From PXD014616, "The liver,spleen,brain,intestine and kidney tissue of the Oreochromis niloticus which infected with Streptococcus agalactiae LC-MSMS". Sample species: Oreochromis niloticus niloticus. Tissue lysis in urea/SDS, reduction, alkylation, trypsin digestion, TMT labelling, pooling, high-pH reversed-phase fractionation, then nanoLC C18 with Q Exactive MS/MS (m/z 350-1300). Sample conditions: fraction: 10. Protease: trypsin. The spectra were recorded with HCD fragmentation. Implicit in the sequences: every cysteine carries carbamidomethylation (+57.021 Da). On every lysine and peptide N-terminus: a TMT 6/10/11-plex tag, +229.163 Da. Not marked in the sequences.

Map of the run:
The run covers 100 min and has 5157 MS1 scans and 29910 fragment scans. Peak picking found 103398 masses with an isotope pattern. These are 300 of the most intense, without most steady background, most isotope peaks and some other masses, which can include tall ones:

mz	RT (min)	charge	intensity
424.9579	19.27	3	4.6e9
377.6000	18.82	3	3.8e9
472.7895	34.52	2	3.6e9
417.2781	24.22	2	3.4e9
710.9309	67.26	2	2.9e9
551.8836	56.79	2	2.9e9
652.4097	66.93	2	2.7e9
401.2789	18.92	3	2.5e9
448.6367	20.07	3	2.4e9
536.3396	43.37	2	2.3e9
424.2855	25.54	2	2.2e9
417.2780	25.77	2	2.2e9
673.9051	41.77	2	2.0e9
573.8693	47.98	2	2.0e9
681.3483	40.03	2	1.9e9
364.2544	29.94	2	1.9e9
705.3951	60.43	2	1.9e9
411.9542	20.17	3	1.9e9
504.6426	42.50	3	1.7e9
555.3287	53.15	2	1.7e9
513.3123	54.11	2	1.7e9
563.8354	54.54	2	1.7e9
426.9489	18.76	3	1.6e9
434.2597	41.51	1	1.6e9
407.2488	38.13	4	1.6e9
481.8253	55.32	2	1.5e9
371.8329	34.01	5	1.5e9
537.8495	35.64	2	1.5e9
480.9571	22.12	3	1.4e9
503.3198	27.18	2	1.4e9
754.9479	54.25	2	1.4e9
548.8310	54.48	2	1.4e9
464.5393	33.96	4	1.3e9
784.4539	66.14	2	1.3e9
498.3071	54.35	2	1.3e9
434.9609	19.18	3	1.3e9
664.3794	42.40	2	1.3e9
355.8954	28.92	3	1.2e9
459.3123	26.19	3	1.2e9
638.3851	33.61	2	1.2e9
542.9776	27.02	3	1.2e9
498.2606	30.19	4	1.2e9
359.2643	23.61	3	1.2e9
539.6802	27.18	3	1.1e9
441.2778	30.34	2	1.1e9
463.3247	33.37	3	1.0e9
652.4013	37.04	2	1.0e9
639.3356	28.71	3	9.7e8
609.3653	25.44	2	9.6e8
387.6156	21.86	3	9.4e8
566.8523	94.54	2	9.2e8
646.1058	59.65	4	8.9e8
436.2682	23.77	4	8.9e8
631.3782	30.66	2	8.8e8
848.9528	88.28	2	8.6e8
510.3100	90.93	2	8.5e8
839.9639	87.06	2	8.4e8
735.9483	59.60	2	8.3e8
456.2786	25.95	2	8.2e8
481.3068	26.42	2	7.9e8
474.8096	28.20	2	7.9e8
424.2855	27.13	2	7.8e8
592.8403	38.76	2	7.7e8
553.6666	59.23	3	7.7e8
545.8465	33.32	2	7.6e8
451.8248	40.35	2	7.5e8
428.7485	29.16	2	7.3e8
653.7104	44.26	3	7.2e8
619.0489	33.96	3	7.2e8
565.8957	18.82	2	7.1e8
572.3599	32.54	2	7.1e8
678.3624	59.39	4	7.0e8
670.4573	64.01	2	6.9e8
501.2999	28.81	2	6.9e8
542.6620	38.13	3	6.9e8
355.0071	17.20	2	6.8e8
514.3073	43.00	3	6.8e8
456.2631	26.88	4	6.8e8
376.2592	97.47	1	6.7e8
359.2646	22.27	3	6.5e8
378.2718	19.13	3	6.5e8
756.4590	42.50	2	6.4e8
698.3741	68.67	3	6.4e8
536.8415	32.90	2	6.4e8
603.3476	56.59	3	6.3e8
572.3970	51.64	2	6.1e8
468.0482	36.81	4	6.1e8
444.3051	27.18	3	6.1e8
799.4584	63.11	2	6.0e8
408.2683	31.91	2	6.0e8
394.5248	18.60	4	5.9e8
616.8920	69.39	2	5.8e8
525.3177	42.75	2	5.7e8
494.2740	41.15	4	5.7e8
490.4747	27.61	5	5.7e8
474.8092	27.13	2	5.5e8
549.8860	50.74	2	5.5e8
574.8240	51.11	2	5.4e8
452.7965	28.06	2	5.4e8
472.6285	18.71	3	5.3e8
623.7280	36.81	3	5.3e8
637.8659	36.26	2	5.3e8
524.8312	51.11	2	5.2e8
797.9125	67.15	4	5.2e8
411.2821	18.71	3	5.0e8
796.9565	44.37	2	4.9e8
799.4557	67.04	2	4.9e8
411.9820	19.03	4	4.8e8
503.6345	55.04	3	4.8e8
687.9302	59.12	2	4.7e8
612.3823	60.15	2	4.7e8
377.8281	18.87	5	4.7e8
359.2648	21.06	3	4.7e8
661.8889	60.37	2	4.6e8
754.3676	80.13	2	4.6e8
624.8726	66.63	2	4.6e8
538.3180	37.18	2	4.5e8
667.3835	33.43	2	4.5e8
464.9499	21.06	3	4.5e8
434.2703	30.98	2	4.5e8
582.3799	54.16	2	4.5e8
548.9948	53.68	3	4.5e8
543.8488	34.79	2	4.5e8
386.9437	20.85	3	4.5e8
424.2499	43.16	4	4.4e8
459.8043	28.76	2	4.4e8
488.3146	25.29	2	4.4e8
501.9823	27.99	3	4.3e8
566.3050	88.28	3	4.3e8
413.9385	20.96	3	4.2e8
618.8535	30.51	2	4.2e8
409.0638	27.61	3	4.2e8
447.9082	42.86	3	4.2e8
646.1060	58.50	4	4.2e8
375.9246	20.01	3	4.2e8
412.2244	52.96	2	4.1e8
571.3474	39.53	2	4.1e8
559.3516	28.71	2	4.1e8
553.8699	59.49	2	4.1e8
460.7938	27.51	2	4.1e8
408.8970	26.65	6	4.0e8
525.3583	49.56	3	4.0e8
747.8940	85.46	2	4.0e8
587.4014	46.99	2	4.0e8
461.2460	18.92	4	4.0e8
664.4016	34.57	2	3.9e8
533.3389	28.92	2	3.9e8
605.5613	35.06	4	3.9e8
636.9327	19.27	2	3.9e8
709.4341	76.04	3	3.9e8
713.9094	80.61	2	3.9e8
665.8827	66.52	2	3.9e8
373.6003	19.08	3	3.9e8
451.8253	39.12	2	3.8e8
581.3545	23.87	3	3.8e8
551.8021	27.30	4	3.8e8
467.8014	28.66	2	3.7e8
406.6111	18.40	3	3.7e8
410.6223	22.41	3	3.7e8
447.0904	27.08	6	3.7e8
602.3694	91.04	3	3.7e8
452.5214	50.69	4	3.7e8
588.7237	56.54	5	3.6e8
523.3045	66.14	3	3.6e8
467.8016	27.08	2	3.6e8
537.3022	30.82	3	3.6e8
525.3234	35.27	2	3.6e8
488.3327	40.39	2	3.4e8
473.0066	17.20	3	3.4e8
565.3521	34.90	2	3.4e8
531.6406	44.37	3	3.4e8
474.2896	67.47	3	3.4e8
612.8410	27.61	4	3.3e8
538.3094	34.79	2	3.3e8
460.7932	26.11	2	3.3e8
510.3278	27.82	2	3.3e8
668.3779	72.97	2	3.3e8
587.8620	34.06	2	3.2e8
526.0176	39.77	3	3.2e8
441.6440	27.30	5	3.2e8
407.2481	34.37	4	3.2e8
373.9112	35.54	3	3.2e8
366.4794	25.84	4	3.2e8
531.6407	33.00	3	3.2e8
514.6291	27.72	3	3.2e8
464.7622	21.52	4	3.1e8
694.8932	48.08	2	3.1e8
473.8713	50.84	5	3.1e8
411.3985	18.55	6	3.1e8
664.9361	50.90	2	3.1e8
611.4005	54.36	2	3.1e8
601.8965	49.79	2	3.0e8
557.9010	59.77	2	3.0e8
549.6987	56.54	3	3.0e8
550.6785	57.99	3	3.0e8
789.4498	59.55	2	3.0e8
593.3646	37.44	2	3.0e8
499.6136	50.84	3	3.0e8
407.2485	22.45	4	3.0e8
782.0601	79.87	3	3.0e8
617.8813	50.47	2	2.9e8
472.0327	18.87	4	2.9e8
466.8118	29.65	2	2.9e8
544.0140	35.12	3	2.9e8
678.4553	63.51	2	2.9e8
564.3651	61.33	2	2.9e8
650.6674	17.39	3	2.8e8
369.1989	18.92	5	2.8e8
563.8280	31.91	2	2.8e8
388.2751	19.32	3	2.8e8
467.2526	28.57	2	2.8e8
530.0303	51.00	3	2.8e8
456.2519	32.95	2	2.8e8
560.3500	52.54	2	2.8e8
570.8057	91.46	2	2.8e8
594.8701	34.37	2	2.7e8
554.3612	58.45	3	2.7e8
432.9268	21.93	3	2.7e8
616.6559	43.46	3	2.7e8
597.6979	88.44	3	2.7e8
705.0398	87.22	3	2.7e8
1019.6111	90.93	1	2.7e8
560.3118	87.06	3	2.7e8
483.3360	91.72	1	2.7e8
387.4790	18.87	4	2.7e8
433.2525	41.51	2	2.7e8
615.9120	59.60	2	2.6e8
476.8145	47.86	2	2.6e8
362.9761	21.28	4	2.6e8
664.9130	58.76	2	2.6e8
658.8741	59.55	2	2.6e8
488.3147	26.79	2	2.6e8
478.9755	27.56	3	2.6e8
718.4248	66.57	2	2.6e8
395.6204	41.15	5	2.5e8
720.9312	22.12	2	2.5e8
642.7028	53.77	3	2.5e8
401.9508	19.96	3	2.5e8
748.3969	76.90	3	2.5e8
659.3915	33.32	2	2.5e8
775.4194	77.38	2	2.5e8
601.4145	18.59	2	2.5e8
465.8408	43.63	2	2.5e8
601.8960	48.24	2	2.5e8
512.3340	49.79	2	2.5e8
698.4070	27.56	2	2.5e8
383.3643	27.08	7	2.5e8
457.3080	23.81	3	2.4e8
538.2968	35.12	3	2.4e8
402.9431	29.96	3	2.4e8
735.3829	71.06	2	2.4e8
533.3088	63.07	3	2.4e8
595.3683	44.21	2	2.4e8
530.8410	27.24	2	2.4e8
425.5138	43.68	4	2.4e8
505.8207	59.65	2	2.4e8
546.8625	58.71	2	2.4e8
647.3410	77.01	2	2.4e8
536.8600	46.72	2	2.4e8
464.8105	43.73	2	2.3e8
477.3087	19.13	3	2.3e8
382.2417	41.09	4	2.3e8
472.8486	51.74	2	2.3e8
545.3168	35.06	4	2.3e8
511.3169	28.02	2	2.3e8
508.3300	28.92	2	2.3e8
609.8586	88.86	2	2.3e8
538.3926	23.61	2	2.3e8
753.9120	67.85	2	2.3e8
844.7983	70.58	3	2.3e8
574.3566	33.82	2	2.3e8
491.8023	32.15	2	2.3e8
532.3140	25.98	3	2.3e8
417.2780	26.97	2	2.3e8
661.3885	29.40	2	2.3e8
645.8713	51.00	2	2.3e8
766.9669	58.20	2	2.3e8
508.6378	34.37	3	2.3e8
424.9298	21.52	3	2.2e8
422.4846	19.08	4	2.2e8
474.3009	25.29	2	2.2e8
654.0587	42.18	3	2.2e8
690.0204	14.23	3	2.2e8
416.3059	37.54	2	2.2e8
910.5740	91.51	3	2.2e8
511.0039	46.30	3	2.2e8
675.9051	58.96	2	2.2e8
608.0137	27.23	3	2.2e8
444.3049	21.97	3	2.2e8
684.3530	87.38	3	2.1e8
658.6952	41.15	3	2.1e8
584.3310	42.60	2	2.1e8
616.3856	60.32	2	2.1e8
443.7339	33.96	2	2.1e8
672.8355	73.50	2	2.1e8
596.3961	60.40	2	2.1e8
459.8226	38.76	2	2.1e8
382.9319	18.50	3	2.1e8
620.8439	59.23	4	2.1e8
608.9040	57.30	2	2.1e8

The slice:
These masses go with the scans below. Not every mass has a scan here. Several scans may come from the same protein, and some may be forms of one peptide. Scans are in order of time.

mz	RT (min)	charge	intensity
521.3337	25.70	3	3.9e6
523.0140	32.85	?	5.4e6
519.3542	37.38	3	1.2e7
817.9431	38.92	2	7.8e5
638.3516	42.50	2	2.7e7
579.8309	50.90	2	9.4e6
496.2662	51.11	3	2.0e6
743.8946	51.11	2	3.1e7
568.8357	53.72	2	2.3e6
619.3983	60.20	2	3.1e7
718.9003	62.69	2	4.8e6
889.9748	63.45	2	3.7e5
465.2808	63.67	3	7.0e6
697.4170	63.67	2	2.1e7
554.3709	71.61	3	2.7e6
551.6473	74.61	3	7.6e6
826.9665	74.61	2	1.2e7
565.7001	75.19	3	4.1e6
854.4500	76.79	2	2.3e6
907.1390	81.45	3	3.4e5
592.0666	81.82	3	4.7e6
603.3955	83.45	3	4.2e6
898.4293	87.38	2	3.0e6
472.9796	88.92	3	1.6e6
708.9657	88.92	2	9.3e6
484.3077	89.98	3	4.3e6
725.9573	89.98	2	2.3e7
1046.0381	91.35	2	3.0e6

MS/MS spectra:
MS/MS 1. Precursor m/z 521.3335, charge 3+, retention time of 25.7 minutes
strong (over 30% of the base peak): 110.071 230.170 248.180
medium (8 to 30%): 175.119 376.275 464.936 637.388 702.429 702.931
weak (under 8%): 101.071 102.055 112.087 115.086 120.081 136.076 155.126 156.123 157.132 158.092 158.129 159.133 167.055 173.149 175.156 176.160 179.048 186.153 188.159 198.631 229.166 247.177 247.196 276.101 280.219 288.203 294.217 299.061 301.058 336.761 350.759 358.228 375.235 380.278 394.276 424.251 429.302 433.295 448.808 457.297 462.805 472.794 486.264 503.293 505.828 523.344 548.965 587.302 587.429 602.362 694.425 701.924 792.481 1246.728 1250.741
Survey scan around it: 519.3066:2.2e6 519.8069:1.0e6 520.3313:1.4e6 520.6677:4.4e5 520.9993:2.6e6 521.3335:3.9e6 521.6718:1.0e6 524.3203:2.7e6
Peptide call: KISHNFK via the M+1 peak
Confidence: 0.75
Could also be: none in contention
Fragment annotation: 230.170 whole tag | 110.071 immonium H | 376.275 y1 | 637.388 y3 | 523.344 y2 | 120.081 immonium F | 394.276 b3++ | 294.217 b1++ | 350.759 b2++ | 587.429 b1 | 462.805 b4++

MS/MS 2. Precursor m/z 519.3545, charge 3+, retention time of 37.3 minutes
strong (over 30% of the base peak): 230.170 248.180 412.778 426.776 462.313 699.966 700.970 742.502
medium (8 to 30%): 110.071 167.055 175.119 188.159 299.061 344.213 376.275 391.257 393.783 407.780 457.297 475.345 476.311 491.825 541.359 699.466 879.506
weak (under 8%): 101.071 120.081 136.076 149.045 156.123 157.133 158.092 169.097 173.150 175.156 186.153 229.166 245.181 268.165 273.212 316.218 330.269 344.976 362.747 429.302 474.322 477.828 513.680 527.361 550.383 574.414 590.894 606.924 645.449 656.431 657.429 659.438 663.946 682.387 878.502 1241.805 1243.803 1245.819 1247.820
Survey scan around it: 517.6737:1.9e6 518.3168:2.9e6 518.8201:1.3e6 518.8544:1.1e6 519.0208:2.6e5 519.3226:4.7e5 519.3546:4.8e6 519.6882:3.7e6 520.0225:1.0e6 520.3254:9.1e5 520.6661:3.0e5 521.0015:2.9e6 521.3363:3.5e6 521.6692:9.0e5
Peptide call: NLKPAVVK
Confidence: 0.99
Could also be: none in contention
Fragment annotation: 230.170 whole tag | 742.502 y5 | 376.275 y1 | 407.780 b3++ | 344.213 b1 | 475.345 y2 | 541.359 b6++ | 457.297 b2 | 491.825 b5++ | 429.302 a2 | 590.894 b7++ | 550.383 y6++ | 574.414 y3 | 606.924 y7++ | 268.165 int. PAV | 316.218 a1 | 513.680 precursor-NH3+++ | 645.449 y4

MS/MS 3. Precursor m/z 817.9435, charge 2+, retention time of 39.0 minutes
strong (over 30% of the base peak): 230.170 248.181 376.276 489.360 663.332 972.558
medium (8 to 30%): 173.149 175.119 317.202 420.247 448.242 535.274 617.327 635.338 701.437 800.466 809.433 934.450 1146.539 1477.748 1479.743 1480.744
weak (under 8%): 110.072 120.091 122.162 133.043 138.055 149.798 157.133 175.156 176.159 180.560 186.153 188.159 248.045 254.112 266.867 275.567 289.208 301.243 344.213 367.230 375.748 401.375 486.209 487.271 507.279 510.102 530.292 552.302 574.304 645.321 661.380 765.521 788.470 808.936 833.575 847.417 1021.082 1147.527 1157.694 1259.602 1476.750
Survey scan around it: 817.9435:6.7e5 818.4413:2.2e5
Peptide call: SMSQPSSPDIK
Confidence: 0.99
Could also be: none in contention
Fragment annotation: 230.170 whole tag | 489.360 y2 | 376.276 y1 | 663.332 b4 | 972.558 y7 | 701.437 y4 | 635.338 a4 | 317.202 b1 | 535.274 b3 | 1146.539 b9 | 448.242 b2 | 809.433 precursor-NH3++ | 934.450 b7 | 420.247 a2 | 788.470 y5 | 289.208 a1 | 808.936 precursor-H2O++ | 847.417 b6 | 507.279 a3 | 645.321 b4-H2O | 1259.602 b10

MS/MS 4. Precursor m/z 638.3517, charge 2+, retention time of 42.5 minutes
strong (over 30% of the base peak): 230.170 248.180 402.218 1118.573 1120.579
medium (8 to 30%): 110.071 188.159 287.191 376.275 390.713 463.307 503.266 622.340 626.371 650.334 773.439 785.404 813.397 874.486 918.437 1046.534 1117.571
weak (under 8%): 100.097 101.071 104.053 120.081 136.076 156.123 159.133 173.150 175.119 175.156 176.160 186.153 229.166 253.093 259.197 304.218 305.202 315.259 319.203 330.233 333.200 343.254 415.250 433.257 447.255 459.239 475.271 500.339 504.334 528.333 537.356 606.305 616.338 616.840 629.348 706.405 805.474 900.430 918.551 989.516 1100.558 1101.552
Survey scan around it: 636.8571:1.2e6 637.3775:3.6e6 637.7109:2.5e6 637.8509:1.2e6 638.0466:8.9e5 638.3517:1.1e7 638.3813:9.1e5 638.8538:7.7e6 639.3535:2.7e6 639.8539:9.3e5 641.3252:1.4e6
Peptide call: GDTFYSK
Confidence: 0.99
Could also be: none in contention
Fragment annotation: 230.170 whole tag | 402.218 b2 | 463.307 y2 | 376.275 y1 | 650.334 b4 | 503.266 b3 | 874.486 y5 | 626.371 y3 | 622.340 a4 | 813.397 b5 | 785.404 a5 | 287.191 b1 | 773.439 y4 | 136.076 immonium Y | 475.271 a3 | 900.430 b6 | 629.348 precursor-H2O++ | 259.197 a1 | 120.081 immonium F | 989.516 y6

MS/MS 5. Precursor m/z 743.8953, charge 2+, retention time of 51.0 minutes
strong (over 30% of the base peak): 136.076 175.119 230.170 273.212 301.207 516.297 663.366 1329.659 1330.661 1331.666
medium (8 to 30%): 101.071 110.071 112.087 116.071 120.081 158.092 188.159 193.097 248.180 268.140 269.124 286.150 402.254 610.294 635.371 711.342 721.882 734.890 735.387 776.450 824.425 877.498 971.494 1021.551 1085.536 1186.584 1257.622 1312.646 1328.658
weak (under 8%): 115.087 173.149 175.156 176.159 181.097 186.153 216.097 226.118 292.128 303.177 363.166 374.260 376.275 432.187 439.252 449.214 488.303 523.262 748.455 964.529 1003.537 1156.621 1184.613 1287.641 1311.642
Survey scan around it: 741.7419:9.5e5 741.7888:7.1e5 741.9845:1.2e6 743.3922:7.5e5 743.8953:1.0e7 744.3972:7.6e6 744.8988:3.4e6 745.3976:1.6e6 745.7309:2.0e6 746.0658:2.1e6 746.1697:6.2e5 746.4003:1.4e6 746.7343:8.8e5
Peptide call: ATNFLTSGYQR
Confidence: 0.99
Could also be: none in contention
Fragment annotation: 230.170 whole tag | 175.119 y1 | 136.076 immonium Y | 663.366 b4 | 301.207 b1 | 516.297 b3 | 273.212 a1 | 776.450 b5 | 286.150 y2-NH3 | 120.081 immonium F | 1186.584 y10 | 635.371 a4 | 402.254 b2 | 1021.551 b8 | 735.387 precursor-NH3++ | 101.071 immonium Q | 158.092 y1-NH3 | 877.498 b6 | 711.342 y6 | 112.087 immonium R-NH3 | 824.425 y7 | 971.494 y8 | 1085.536 y9 | 734.890 precursor-H2O++ | 610.294 y5 | 523.262 y4 | 216.097 int. TN | 374.260 a2 | 292.128 int. YQ | 363.166 int. TNF | 1003.537 b8-H2O | 748.455 a5 | 1184.613 b9 | 303.177 y2 | 449.214 y3-NH3 | 488.303 a3 | 964.529 b7 | 1156.621 a9

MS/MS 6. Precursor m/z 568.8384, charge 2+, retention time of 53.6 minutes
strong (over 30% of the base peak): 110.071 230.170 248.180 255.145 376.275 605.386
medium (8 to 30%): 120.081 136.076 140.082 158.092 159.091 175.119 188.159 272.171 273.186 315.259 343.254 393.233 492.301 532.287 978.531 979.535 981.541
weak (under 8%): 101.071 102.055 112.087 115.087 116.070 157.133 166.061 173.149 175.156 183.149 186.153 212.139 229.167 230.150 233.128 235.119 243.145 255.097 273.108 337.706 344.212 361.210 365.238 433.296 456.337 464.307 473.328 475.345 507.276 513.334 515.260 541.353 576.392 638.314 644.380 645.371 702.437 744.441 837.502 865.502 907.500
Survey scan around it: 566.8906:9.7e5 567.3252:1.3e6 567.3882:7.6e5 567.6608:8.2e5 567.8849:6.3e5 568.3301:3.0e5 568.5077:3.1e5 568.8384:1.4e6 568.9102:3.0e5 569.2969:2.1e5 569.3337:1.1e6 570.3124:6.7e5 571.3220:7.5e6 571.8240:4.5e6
Peptide call: YVLPYPR
Confidence: 0.99
Could also be: none in contention
Fragment annotation: 230.170 whole tag | 255.145 y2-NH3 | 605.386 b3 | 175.119 y1 | 492.301 b2 | 393.233 b1 | 136.076 immonium Y | 272.171 y2 | 158.092 y1-NH3 | 532.287 y4 | 112.087 immonium R-NH3 | 365.238 a1 | 744.441 y6 | 865.502 b5 | 464.307 a2 | 837.502 a5 | 645.371 y5 | 515.260 y4-NH3 | 702.437 b4

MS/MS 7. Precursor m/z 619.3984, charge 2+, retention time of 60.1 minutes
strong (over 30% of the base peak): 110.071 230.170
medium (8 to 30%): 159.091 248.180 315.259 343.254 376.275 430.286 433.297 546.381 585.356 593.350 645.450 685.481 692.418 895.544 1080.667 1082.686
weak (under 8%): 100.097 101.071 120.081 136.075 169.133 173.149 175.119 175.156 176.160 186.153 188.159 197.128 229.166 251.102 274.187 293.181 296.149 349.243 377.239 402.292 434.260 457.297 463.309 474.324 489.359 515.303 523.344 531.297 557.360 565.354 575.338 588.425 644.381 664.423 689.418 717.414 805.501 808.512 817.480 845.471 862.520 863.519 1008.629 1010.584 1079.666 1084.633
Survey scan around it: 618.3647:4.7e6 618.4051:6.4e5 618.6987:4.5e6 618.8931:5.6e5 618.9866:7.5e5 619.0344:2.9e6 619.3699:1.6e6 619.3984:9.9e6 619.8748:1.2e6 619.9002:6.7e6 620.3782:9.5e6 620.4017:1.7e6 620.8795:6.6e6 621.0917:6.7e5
Peptide call: ISYVLGK
Confidence: 0.99
Could also be: none in contention
Fragment annotation: 230.170 whole tag | 376.275 y1 | 343.254 b1 | 546.381 y3 | 315.259 a1 | 433.297 y2 | 895.544 y6 | 593.350 b3 | 692.418 b4 | 430.286 b2 | 645.450 y4 | 805.501 b5 | 808.512 y5 | 565.354 a3 | 136.075 immonium Y | 862.520 b6 | 664.423 a4 | 575.338 b3-H2O | 402.292 a2

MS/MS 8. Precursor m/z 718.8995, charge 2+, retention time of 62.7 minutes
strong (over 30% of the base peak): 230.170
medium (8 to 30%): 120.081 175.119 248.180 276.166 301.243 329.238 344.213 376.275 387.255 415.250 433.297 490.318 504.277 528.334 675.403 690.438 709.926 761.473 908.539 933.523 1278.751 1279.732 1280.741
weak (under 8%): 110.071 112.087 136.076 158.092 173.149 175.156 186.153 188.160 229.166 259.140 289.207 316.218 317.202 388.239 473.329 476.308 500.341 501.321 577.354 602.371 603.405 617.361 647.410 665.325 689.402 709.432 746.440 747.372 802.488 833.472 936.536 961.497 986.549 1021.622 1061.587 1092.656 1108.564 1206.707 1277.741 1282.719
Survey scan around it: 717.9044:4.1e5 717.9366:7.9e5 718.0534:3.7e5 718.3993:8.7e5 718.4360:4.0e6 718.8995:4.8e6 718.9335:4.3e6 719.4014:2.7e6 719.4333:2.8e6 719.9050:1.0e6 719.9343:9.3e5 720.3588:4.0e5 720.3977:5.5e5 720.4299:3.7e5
Peptide call: VFTLAGDVETR
Confidence: 0.99
Could also be: none in contention
Fragment annotation: 230.170 whole tag | 276.166 y2 | 504.277 y4 | 329.238 b1 | 175.119 y1 | 690.438 b4 | 761.473 b5 | 301.243 a1 | 933.523 b7 | 120.081 immonium F | 1108.564 y10 | 577.354 b3 | 476.308 b2 | 158.092 y1-NH3 | 259.140 y2-NH3 | 961.497 y9 | 112.087 immonium R-NH3

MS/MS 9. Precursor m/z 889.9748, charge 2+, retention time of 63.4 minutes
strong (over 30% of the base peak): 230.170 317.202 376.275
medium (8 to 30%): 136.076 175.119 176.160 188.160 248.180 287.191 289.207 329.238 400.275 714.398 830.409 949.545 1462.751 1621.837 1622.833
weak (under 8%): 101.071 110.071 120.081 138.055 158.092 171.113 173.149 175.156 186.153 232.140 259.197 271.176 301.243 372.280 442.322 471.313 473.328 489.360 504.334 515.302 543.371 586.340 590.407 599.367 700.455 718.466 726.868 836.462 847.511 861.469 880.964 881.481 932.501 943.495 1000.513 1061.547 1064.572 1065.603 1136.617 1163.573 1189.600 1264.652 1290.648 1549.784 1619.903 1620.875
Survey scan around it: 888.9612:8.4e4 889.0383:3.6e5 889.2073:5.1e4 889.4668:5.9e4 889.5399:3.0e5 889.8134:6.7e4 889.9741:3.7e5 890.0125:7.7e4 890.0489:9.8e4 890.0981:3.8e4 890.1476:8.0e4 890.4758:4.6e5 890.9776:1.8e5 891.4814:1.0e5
Peptide call: SPTAEDLGYASGIIR
Confidence: 0.99
Could also be: none in contention
Fragment annotation: 230.170 whole tag | 317.202 b1 | 175.119 y1 | 949.545 y9 | 289.207 a1 | 136.076 immonium Y | 1462.751 y14 | 830.409 b6 | 1000.513 b8 | 836.462 y8 | 271.176 y2-NH3 | 1064.572 y10 | 586.340 b4 | 515.302 b3 | 1264.652 y12 | 158.092 y1-NH3 | 880.964 precursor-H2O++ | 1163.573 b9 | 943.495 b7

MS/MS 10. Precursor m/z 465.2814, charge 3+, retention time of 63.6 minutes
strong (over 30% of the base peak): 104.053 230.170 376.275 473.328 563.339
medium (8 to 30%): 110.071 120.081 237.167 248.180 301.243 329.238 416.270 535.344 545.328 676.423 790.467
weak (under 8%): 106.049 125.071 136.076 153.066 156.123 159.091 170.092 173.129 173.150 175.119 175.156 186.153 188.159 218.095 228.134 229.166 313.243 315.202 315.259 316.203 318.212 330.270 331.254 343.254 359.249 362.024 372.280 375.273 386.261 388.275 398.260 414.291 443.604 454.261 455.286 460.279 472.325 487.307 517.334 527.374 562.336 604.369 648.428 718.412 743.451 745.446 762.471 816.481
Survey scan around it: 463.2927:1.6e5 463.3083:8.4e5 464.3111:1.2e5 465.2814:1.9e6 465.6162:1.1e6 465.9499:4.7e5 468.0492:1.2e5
Peptide call: VSFINMPK
Confidence: 0.99
Could also be: none in contention
Fragment annotation: 473.328 y2 | 230.170 whole tag | 376.275 y1 | 563.339 b3 | 104.053 immonium M | 416.270 b2 | 790.467 b5 | 237.167 y2++ | 120.081 immonium F | 676.423 b4 | 535.344 a3 | 329.238 b1 | 301.243 a1 | 545.328 b3-H2O | 648.428 a4 | 762.471 a5 | 604.369 y3 | 398.260 b2-H2O | 228.134 int. IN | 388.275 a2 | 718.412 y4 | 359.249 y1-NH3

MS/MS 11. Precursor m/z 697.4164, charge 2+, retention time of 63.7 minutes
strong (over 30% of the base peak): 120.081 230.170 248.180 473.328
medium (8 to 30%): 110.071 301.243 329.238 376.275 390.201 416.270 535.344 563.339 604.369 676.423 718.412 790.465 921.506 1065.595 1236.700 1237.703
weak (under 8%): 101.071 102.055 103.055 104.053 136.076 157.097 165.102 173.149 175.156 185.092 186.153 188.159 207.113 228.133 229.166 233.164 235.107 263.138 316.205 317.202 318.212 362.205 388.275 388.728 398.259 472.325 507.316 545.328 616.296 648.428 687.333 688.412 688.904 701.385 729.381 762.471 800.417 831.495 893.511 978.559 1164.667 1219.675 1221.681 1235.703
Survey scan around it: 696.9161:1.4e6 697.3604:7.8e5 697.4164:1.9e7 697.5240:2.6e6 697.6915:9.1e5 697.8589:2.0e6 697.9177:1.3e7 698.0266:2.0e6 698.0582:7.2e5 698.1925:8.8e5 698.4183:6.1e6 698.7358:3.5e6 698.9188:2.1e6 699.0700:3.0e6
Same neutral mass as scan 10, at another charge and at about the same time. The peaks in common include scan 10's b2, b3, b4, b5, y1, y2, y3 and y4.
Peptide call: VSFINMPK
Confidence: 0.99
Could also be: none in contention
Fragment annotation: 230.170 whole tag | 473.328 y2 | 120.081 immonium F | 329.238 b1 | 790.465 b5 | 301.243 a1 | 563.339 b3 | 416.270 b2 | 376.275 y1 | 921.506 b6 | 676.423 b4 | 718.412 y4 | 1065.595 y7 | 604.369 y3 | 535.344 a3 | 831.495 y5 | 207.113 int. SF-CO | 688.904 precursor-NH3++ | 545.328 b3-H2O | 893.511 a6 | 648.428 a4 | 978.559 y6 | 762.471 a5 | 235.107 int. SF | 688.412 precursor-H2O++ | 104.053 immonium M | 388.275 a2 | 701.385 y4-NH3 | 228.133 int. IN | 398.259 b2-H2O

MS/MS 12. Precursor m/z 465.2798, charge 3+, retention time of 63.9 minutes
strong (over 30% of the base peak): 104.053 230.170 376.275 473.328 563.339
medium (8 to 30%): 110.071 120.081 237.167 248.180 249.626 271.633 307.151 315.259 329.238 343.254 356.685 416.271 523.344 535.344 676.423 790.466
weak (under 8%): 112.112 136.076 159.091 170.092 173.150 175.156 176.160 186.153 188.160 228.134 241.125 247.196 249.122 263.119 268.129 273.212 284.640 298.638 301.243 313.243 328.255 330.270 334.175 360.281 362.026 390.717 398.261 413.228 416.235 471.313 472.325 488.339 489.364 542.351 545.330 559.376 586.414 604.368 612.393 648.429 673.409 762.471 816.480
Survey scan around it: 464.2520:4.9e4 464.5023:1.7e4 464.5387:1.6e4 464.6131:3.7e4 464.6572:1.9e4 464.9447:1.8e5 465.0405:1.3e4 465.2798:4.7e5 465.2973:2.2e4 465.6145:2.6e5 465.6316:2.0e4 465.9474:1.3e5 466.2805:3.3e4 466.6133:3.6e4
The same neutral mass as scan 11, at another charge and at about the same time. Recurring here: scan 11's b1, b2, b3, b4, b5, y1, y2 and y3.
Peptide call: VSFINMPK
Confidence: 0.99
Could also be: none in contention
Fragment annotation: 230.170 whole tag | 473.328 y2 | 376.275 y1 | 563.339 b3 | 104.053 immonium M | 790.466 b5 | 416.271 b2 | 120.081 immonium F | 676.423 b4 | 237.167 y2++ | 329.238 b1 | 535.344 a3 | 301.243 a1 | 648.429 a4 | 545.330 b3-H2O | 398.261 b2-H2O | 762.471 a5 | 604.368 y3 | 228.134 int. IN

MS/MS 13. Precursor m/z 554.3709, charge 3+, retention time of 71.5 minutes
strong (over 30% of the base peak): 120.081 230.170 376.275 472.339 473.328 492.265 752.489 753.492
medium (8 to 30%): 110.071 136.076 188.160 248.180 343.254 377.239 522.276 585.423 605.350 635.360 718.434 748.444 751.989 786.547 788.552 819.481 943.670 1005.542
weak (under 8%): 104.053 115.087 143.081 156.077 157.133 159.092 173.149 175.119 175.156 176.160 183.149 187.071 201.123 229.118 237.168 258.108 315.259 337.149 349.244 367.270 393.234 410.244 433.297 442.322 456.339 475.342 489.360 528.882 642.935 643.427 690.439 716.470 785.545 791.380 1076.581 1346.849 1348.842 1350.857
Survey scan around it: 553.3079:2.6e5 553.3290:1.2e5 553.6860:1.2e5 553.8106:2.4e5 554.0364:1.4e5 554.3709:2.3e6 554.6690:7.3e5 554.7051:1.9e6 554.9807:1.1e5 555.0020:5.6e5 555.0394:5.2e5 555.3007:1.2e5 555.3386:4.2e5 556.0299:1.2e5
Peptide call: FDLLPLKK
Confidence: 0.99
Could also be: none in contention
Fragment annotation: 230.170 whole tag | 376.275 y1 | 120.081 immonium F | 492.265 b2 | 472.339 y4++ | 605.350 b3 | 943.670 y4 | 718.434 b4 | 585.423 y6++ | 377.239 b1 | 642.935 y7++ | 528.882 y5++ | 349.244 a1 | 690.439 a4 | 367.270 y2++

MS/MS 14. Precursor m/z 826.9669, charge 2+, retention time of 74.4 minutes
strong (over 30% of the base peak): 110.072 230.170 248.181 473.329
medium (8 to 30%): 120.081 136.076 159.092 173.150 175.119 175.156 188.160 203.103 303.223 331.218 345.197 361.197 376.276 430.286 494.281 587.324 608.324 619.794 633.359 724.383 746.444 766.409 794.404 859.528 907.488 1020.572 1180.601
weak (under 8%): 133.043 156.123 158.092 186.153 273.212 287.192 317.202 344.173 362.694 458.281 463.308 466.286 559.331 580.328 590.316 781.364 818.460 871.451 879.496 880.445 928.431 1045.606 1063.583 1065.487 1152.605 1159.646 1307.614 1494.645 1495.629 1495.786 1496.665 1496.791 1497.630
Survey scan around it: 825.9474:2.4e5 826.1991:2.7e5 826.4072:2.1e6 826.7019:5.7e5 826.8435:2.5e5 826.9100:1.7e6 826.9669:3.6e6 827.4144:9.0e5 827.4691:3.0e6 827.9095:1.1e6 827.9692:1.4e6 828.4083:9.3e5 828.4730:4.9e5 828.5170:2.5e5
Peptide call: TYNWLLCPK
Confidence: 0.99
Could also be: none in contention
Fragment annotation: 230.170 whole tag | 473.329 y2 | 633.359 y3 | 608.324 b3 | 376.276 y1 | 794.404 b4 | 331.218 b1 | 907.488 b5 | 159.092 immonium W | 1020.572 b6 | 746.444 y4 | 766.409 a4 | 136.076 immonium Y | 494.281 b2 | 859.528 y5 | 1180.601 b7 | 303.223 a1 | 590.316 b3-H2O | 818.460 precursor-NH3++ | 133.043 immonium C(cam) | 1152.605 a7 | 466.286 a2 | 580.328 y7++ | 1045.606 y6 | 1159.646 y7 | 879.496 a5
Likely co-fragmented peptide: DLEHFFGSEWR/2 at m/z 826.41, with 175.119 y1 | 361.197 y2 | 458.281 b2 | 587.324 b3 | 724.383 b4 | 781.364 y6 | 871.451 b5 | 928.431 y7 | 1065.487 y8 | 1307.614 y10

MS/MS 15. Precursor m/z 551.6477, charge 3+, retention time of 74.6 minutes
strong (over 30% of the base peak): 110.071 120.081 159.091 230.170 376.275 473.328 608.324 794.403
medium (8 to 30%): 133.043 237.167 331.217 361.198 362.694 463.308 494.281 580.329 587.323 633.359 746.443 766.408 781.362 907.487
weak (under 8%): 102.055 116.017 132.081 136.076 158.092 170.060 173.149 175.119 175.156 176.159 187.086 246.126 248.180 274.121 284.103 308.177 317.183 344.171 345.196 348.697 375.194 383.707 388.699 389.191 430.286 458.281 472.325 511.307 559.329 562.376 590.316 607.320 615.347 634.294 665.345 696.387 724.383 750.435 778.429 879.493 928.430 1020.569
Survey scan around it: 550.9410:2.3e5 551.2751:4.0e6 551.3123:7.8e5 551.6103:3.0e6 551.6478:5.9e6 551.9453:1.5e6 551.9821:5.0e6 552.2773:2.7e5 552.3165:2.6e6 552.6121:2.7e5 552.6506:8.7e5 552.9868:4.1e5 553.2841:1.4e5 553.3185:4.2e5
Same neutral mass as scan 14, in a different charge state and at about the same time. The peaks in common include that scan's b4, b5, b6, y1, y2, y3, y4 and y7++.
Peptide call: TYNWLLCPK
Confidence: 0.99
Could also be: none in contention
Fragment annotation: 473.328 y2 | 159.091 immonium W | 608.324 b3 | 794.403 b4 | 376.275 y1 | 230.170 whole tag | 766.408 a4 | 133.043 immonium C(cam) | 907.487 b5 | 633.359 y3 | 237.167 y2++ | 494.281 b2 | 746.443 y4 | 331.217 b1 | 580.329 y7++ | 590.316 b3-H2O | 317.183 y3++ | 1020.569 b6 | 136.076 immonium Y | 879.493 a5 | 274.121 int. LC | 615.347 y3-H2O | 246.126 int. LC-CO
Likely co-fragmented peptide: DLEHFFGSEWR/3 at m/z 551.27, with 175.119 y1 | 361.198 y2 | 458.281 b2 | 587.323 b3 | 634.294 y5 | 724.383 b4 | 781.362 y6 | 928.430 y7

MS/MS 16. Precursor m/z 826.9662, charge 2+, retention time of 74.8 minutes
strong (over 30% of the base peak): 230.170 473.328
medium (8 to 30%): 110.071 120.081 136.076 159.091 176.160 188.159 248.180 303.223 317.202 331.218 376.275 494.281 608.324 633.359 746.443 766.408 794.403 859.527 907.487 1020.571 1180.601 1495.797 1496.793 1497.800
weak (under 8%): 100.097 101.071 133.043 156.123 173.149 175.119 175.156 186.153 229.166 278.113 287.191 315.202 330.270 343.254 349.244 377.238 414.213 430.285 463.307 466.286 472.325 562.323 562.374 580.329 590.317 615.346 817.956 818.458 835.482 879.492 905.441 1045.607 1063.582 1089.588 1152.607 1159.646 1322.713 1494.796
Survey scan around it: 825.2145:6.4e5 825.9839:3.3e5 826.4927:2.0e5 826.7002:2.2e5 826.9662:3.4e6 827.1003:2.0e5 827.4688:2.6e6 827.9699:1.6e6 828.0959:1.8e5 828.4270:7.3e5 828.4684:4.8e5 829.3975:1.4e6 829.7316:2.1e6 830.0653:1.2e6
The same precursor as scan 14 and at about the same time. Shared peaks include that scan's y1, y2, y3, y4, y5, y6, y7 and y7++.
Peptide call: TYNWLLCPK
Confidence: 0.99
Could also be: none in contention
Fragment annotation: 230.170 whole tag | 473.328 y2 | 633.359 y3 | 794.403 b4 | 376.275 y1 | 608.324 b3 | 907.487 b5 | 331.218 b1 | 746.443 y4 | 766.408 a4 | 1020.571 b6 | 494.281 b2 | 1180.601 b7 | 859.527 y5 | 159.091 immonium W | 303.223 a1 | 136.076 immonium Y | 818.458 precursor-NH3++ | 580.329 y7++ | 590.317 b3-H2O | 466.286 a2 | 1045.607 y6 | 1152.607 a7 | 879.492 a5 | 414.213 int. NWL | 817.956 precursor-H2O++ | 133.043 immonium C(cam) | 1159.646 y7 | 1322.713 y8 | 615.346 y3-H2O | 278.113 int. YN

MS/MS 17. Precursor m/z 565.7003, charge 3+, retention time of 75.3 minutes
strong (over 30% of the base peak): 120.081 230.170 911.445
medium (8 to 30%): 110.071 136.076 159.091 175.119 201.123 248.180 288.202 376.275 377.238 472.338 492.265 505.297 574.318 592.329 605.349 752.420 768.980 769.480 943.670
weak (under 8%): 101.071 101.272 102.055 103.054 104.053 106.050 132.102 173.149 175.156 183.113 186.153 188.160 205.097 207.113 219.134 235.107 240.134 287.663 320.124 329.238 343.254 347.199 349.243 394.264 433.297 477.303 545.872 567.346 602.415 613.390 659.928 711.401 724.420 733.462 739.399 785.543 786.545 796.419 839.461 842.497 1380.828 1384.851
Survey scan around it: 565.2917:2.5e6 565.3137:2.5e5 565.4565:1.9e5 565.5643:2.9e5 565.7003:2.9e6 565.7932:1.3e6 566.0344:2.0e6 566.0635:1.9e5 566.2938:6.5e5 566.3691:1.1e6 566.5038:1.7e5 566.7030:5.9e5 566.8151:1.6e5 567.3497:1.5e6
Peptide call: FDLFPLKK
Confidence: 0.98
Could also be: none in contention
Fragment annotation: 120.081 immonium F | 230.170 whole tag | 492.265 b2 | 376.275 y1 | 377.238 b1 | 472.338 y4++ | 605.349 b3 | 752.420 b4 | 943.670 y4 | 602.415 y6++ | 349.243 a1 | 545.872 y5++ | 659.928 y7++ | 724.420 a4

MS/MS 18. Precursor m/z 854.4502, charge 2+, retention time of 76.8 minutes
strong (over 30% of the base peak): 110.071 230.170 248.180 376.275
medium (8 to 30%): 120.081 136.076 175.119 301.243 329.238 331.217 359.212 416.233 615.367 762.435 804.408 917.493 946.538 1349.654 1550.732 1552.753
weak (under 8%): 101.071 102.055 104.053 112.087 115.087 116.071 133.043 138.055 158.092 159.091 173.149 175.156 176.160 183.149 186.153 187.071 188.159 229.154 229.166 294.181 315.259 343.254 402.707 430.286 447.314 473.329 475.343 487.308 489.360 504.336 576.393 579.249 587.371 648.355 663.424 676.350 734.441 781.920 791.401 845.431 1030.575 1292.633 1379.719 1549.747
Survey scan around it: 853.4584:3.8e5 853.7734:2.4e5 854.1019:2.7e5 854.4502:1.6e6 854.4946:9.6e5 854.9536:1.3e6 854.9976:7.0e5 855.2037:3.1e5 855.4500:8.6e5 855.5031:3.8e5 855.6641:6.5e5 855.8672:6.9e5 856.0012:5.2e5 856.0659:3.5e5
Peptide call: EGPYQIIVSMGER
Confidence: 0.95
Could also be: none in contention
Fragment annotation: 230.170 whole tag | 175.119 y1 | 359.212 b1 | 136.076 immonium Y | 331.217 a1 | 804.408 b5 | 917.493 b6 | 416.233 b2 | 101.071 immonium Q | 104.053 immonium M | 158.092 y1-NH3 | 1030.575 b7 | 102.055 immonium E | 579.249 y5 | 791.401 y7 | 112.087 immonium R-NH3 | 676.350 b4 | 648.355 a4

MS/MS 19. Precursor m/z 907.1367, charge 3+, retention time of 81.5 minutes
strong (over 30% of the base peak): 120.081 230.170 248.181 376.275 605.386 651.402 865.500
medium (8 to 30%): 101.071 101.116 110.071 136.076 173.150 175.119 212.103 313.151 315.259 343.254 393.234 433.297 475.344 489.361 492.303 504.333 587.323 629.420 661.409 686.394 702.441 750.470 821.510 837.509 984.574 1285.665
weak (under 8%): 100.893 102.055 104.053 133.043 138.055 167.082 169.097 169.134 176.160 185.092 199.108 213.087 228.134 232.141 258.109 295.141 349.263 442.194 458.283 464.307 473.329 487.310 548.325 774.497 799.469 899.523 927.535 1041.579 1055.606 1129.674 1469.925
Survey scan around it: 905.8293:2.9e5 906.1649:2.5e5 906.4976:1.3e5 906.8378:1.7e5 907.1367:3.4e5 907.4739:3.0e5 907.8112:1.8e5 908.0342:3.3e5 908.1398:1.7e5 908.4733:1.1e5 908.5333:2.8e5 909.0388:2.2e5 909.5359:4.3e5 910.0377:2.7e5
Peptide call: YVLPYPSQEQN[Deamidated]DAYAVFQK
Confidence: 0.80
Could also be: none in contention
Fragment annotation: 230.170 whole tag | 376.275 y1 | 605.386 b3 | 865.500 b5 | 120.081 immonium F | 651.402 y3 | 136.076 immonium Y | 492.303 b2 | 750.470 y4 | 821.510 y5 | 101.071 immonium Q | 393.234 b1 | 837.509 a5 | 504.333 y2 | 313.151 int. PSQ | 984.574 y6 | 702.441 b4 | 1285.665 y9 | 295.141 int. PSQ-H2O | 442.194 int. PSQE | 185.092 int. PS | 167.082 int. PS-H2O | 464.307 a2 | 258.109 int. QE | 102.055 immonium E | 1055.606 y7 | 487.310 y2-NH3

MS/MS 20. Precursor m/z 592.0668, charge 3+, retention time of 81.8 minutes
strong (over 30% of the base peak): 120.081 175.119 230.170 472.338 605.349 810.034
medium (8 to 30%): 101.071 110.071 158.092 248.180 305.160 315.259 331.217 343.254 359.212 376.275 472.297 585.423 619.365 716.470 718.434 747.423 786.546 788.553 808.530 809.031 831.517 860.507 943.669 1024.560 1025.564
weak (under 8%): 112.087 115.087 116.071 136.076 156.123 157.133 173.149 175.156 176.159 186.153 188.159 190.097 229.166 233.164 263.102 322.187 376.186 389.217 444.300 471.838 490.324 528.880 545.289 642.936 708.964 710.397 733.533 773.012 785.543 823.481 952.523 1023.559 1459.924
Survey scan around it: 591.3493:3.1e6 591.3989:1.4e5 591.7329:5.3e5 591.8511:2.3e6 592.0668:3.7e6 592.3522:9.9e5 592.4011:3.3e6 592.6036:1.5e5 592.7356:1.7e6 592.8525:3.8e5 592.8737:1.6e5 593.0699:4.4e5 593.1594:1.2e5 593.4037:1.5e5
Against scan 13, the neutral mass is about 113.09 Da heavier. The peaks in common include that scan's y1, y4, y4++, y5++, y6++ and y7++. Shifted by that mass: scan 13's b1 to 490.324 (b2 here), b2 to 605.349 (b3 here), b3 to 718.434 (b4 here), b4 to 831.517 (b5 here).
Peptide call: IFDLLPLKK
Confidence: 0.99
Could also be: none in contention
Fragment annotation: 230.170 whole tag | 120.081 immonium F | 605.349 b3 | 472.338 y4++ | 943.669 y4 | 376.275 y1 | 343.254 b1 | 718.434 b4 | 315.259 a1 | 585.423 y6++ | 831.517 b5 | 716.470 y8++ | 528.880 y5++ | 376.186 int. FDL | 733.533 y2 | 490.324 b2 | 642.936 y7++

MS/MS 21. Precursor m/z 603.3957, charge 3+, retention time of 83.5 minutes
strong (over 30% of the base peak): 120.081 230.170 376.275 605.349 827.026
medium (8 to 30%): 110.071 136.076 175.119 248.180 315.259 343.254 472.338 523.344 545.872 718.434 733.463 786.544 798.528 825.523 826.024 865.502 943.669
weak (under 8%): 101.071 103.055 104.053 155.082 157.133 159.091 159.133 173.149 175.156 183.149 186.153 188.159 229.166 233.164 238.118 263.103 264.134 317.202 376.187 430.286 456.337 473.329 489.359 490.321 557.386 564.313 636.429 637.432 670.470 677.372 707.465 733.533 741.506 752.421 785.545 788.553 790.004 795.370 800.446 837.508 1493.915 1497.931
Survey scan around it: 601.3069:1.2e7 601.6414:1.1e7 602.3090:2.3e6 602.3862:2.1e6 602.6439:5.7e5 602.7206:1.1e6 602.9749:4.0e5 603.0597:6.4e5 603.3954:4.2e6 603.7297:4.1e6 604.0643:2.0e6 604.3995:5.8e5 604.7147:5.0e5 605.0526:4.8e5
Against scan 17, this peptide measures about 113.09 Da heavier. Recurring here: scan 17's y1, y4, y4++ and y5++. Moved by the same mass: scan 17's b1 to 490.321 (b2 here), b2 to 605.349 (b3 here), b3 to 718.434 (b4 here), b4 to 865.502 (b5 here).
Peptide call: IFDLFPLKK
Confidence: 0.99
Could also be: none in contention
Fragment annotation: 230.170 whole tag | 120.081 immonium F | 605.349 b3 | 376.275 y1 | 472.338 y4++ | 343.254 b1 | 315.259 a1 | 943.669 y4 | 718.434 b4 | 733.463 y8++ | 865.502 b5 | 545.872 y5++ | 490.321 b2 | 376.187 int. FDL | 733.533 y2 | 263.103 int. FD | 837.508 a5

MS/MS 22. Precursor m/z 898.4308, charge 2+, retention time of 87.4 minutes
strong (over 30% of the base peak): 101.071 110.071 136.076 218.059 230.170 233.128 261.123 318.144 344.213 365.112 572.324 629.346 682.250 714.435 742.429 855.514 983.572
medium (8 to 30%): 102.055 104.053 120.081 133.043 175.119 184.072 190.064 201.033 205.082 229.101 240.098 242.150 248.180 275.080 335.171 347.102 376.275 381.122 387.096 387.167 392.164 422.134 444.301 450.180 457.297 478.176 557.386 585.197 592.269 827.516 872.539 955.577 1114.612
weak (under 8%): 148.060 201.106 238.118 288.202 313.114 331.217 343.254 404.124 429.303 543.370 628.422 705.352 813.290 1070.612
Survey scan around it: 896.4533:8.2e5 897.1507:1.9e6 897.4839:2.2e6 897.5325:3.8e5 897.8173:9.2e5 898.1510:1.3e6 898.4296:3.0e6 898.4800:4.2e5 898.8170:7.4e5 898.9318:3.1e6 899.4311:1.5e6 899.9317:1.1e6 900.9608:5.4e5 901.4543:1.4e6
Peptide call: NLDGLLQMPYGCGE
Confidence: 0.99
Could also be: none in contention
Fragment annotation: 983.572 b7 | 742.429 b5 | 233.128 int. PY-CO | 230.170 whole tag | 218.059 int. GC | 855.514 b6 | 572.324 b3 | 682.250 y6 | 629.346 b4 | 714.435 a5 | 101.071 immonium Q | 261.123 int. PY | 318.144 int. PYG | 136.076 immonium Y | 365.112 y3 | 344.213 b1 | 133.043 immonium C(cam) | 1114.612 b8 | 104.053 immonium M | 457.297 b2 | 242.150 int. LQ | 190.064 int. GC-CO | 955.577 a7 | 478.176 int. PYGC | 205.082 y2 | 422.134 y4 | 102.055 immonium E | 275.080 int. GCG | 392.164 int. MPY | 381.122 int. YGC | 585.197 y5 | 347.102 y3-H2O | 827.516 a6 | 229.101 int. MP | 404.124 y4-H2O | 148.060 y1 | 813.290 y7 | 201.106 int. MP-CO | 429.303 a2

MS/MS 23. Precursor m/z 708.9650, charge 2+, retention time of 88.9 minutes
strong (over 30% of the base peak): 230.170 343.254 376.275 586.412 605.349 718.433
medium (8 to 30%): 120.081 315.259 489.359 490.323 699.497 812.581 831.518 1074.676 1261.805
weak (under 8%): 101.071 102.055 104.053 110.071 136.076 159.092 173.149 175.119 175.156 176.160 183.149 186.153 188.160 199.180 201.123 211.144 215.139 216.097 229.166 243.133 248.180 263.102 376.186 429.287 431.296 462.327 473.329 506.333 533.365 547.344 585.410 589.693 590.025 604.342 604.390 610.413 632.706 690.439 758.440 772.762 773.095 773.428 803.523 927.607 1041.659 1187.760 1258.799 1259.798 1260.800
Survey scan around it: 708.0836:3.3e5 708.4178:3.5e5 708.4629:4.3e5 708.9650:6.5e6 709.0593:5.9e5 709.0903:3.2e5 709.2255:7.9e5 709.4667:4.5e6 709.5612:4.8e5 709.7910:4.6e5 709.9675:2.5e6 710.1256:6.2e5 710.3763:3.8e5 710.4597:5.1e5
Relative to scan 20, the neutral mass is about 357.26 Da lighter. Shared peaks include that scan's b1, b2, b3, b4, b5 and y1. Shifted by that mass: scan 20's y4 to 586.412 (y3 here).
Peptide call: IFDLLPLK
Confidence: 0.99
Could also be: none in contention
Fragment annotation: 230.170 whole tag | 586.412 y3 | 605.349 b3 | 376.275 y1 | 343.254 b1 | 718.433 b4 | 831.518 b5 | 315.259 a1 | 120.081 immonium F | 812.581 y5 | 699.497 y4 | 489.359 y2 | 1074.676 y7 | 490.323 b2 | 376.186 int. FDL | 927.607 y6 | 803.523 a5 | 690.439 a4 | 183.149 int. LP-CO | 462.327 a2 | 263.102 int. FD | 1041.659 b7 | 211.144 int. LP

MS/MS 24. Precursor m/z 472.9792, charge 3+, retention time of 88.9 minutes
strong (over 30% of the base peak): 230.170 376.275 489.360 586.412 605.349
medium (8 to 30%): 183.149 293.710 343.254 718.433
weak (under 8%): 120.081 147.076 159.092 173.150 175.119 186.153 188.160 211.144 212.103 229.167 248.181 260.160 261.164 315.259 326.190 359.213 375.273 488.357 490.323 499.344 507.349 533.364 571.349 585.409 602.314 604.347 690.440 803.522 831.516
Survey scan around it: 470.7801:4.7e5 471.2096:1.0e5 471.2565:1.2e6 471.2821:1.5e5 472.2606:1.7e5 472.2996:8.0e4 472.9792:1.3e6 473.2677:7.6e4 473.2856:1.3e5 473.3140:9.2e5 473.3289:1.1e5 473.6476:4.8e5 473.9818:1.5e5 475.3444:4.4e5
The same neutral mass as scan 23, at another charge and at about the same time. Recurring here: that scan's b1, b2, b3, b4, b5, y1, y2 and y3.
Peptide call: IFDLLPLK
Confidence: 0.99
Could also be: none in contention
Fragment annotation: 605.349 b3 | 376.275 y1 | 586.412 y3 | 230.170 whole tag | 489.360 y2 | 718.433 b4 | 183.149 int. LP-CO | 293.710 y3++ | 343.254 b1 | 315.259 a1 | 490.323 b2 | 690.440 a4 | 120.081 immonium F | 831.516 b5 | 211.144 int. LP | 803.522 a5

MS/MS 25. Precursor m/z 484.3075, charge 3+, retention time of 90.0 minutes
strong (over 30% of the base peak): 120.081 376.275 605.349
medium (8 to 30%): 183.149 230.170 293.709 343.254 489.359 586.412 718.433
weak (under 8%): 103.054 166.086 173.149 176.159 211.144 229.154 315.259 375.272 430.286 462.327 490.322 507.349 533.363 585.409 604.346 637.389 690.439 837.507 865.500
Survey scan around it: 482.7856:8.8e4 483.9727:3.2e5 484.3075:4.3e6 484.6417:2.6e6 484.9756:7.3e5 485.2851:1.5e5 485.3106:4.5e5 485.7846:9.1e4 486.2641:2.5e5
Relative to scan 21, the neutral mass is about 357.26 Da lighter. Shared peaks include scan 21's b1, b2, b3, b4, b5 and y1. Moved by the same mass, divided by the ion's charge: that scan's y4 to 586.412 (y3 here), y4++ to 293.709 (y3++ here).
Peptide call: IFDLFPLK
Confidence: 0.99
Could also be: none in contention
Fragment annotation: 120.081 immonium F | 605.349 b3 | 376.275 y1 | 586.412 y3 | 489.359 y2 | 718.433 b4 | 230.170 whole tag | 183.149 int. PL-CO | 293.709 y3++ | 343.254 b1 | 490.322 b2 | 315.259 a1 | 690.439 a4 | 865.500 b5 | 837.507 a5 | 211.144 int. PL | 462.327 a2

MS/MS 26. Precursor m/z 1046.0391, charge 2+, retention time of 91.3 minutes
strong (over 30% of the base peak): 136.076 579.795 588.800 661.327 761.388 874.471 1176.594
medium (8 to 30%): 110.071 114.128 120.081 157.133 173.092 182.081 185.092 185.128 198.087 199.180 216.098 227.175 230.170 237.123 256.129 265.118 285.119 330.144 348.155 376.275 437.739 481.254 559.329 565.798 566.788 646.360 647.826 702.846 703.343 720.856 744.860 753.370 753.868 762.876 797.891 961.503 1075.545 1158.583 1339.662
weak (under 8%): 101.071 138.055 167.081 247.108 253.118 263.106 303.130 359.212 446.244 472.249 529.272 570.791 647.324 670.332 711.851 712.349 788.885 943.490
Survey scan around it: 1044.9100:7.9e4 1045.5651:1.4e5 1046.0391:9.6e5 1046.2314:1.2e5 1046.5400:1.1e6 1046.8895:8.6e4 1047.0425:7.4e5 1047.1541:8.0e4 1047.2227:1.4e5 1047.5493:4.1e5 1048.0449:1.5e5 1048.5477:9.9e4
Peptide call: ESLSDLSNTYTTALLAY
Confidence: 0.70
Could also be: ESISDLSNTYTTALLAY (confidence 0.25)
Fragment annotation for the first candidate: 136.076 immonium Y | 761.388 b5 | 874.471 b6 | 1176.594 b9 | 961.503 b7 | 230.170 whole tag | 1075.545 b8 | 1158.583 b9-H2O | 559.329 b3 | 646.360 b4 | 285.119 int. SNT-H2O | 182.081 y1 | 1339.662 b10 | 943.490 b7-H2O | 253.118 y2 | 303.130 int. SNT | 446.244 b2 | 359.212 b1

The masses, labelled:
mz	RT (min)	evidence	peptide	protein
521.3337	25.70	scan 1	KISHNFK via the M+1 peak (uncertain)	Alpha-2-macroglobulin-like (A0A669BTA8), if the peptide is right
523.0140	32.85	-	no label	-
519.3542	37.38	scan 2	NLKPAVVK	Alpha-2-macroglobulin-like (A0A669BTA8)
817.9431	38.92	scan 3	SMSQPSSPDIK	Alpha-2-macroglobulin-like (A0A669BTA8)
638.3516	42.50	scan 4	GDTFYSK	Alpha-2-macroglobulin-like (A0A669BTA8)
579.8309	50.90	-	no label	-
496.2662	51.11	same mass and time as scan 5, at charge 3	ATNFLTSGYQR	Alpha-2-macroglobulin-like (A0A669BTA8)
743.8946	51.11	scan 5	ATNFLTSGYQR	Alpha-2-macroglobulin-like (A0A669BTA8)
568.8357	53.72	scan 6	YVLPYPR	Alpha-2-macroglobulin-like (A0A669BTA8)
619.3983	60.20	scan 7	ISYVLGK	Alpha-2-macroglobulin-like (A0A669BTA8)
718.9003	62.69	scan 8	VFTLAGDVETR	Alpha-2-macroglobulin-like (A0A669BTA8)
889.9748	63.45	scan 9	SPTAEDLGYASGIIR	Alpha-2-macroglobulin-like (A0A669BTA8)
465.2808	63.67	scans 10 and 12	VSFINMPK	Alpha-2-macroglobulin-like (A0A669BTA8)
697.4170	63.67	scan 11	VSFINMPK	Alpha-2-macroglobulin-like (A0A669BTA8)
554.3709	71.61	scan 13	FDLLPLKK	a variant or close relative of Alpha-2-macroglobulin-like (A0A669BTA8)
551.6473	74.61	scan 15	TYNWLLCPK	Alpha-2-macroglobulin-like (A0A669BTA8)
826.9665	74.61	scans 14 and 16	TYNWLLCPK	Alpha-2-macroglobulin-like (A0A669BTA8)
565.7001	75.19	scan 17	FDLFPLKK	Alpha-2-macroglobulin-like (A0A669BTA8)
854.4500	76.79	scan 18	EGPYQIIVSMGER	Alpha-2-macroglobulin-like (A0A669BTA8)
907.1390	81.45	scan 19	YVLPYPSQEQN[Deamidated]DAYAVFQK (uncertain)	a variant or close relative of Alpha-2-macroglobulin-like (A0A669BTA8), if the peptide is right
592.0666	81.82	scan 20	IFDLLPLKK	a variant or close relative of Alpha-2-macroglobulin-like (A0A669BTA8)
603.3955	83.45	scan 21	IFDLFPLKK	Alpha-2-macroglobulin-like (A0A669BTA8)
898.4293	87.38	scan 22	NLDGLLQMPYGCGE	Alpha-2-macroglobulin-like (A0A669BTA8)
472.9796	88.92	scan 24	IFDLLPLK	a variant or close relative of Alpha-2-macroglobulin-like (A0A669BTA8)
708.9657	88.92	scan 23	IFDLLPLK	a variant or close relative of Alpha-2-macroglobulin-like (A0A669BTA8)
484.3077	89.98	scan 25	IFDLFPLK	Alpha-2-macroglobulin-like (A0A669BTA8)
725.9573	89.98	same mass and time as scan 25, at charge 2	IFDLFPLK	Alpha-2-macroglobulin-like (A0A669BTA8)
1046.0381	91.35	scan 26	ESLSDLSNTYTTALLAY (I or L uncertain)	Alpha-2-macroglobulin-like (A0A669BTA8)

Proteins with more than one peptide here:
- Scans 2, 3, 4, 5, 6, 7, 8, 9, 10, 11, 12, 13, 14, 15, 16, 17, 18, 20, 21, 22, 23, 24, 25 and 26: 19 peptides of Alpha-2-macroglobulin-like (LOC106097386, A0A669BTA8) or of its close relatives. Scans 1 and 19 may belong here too.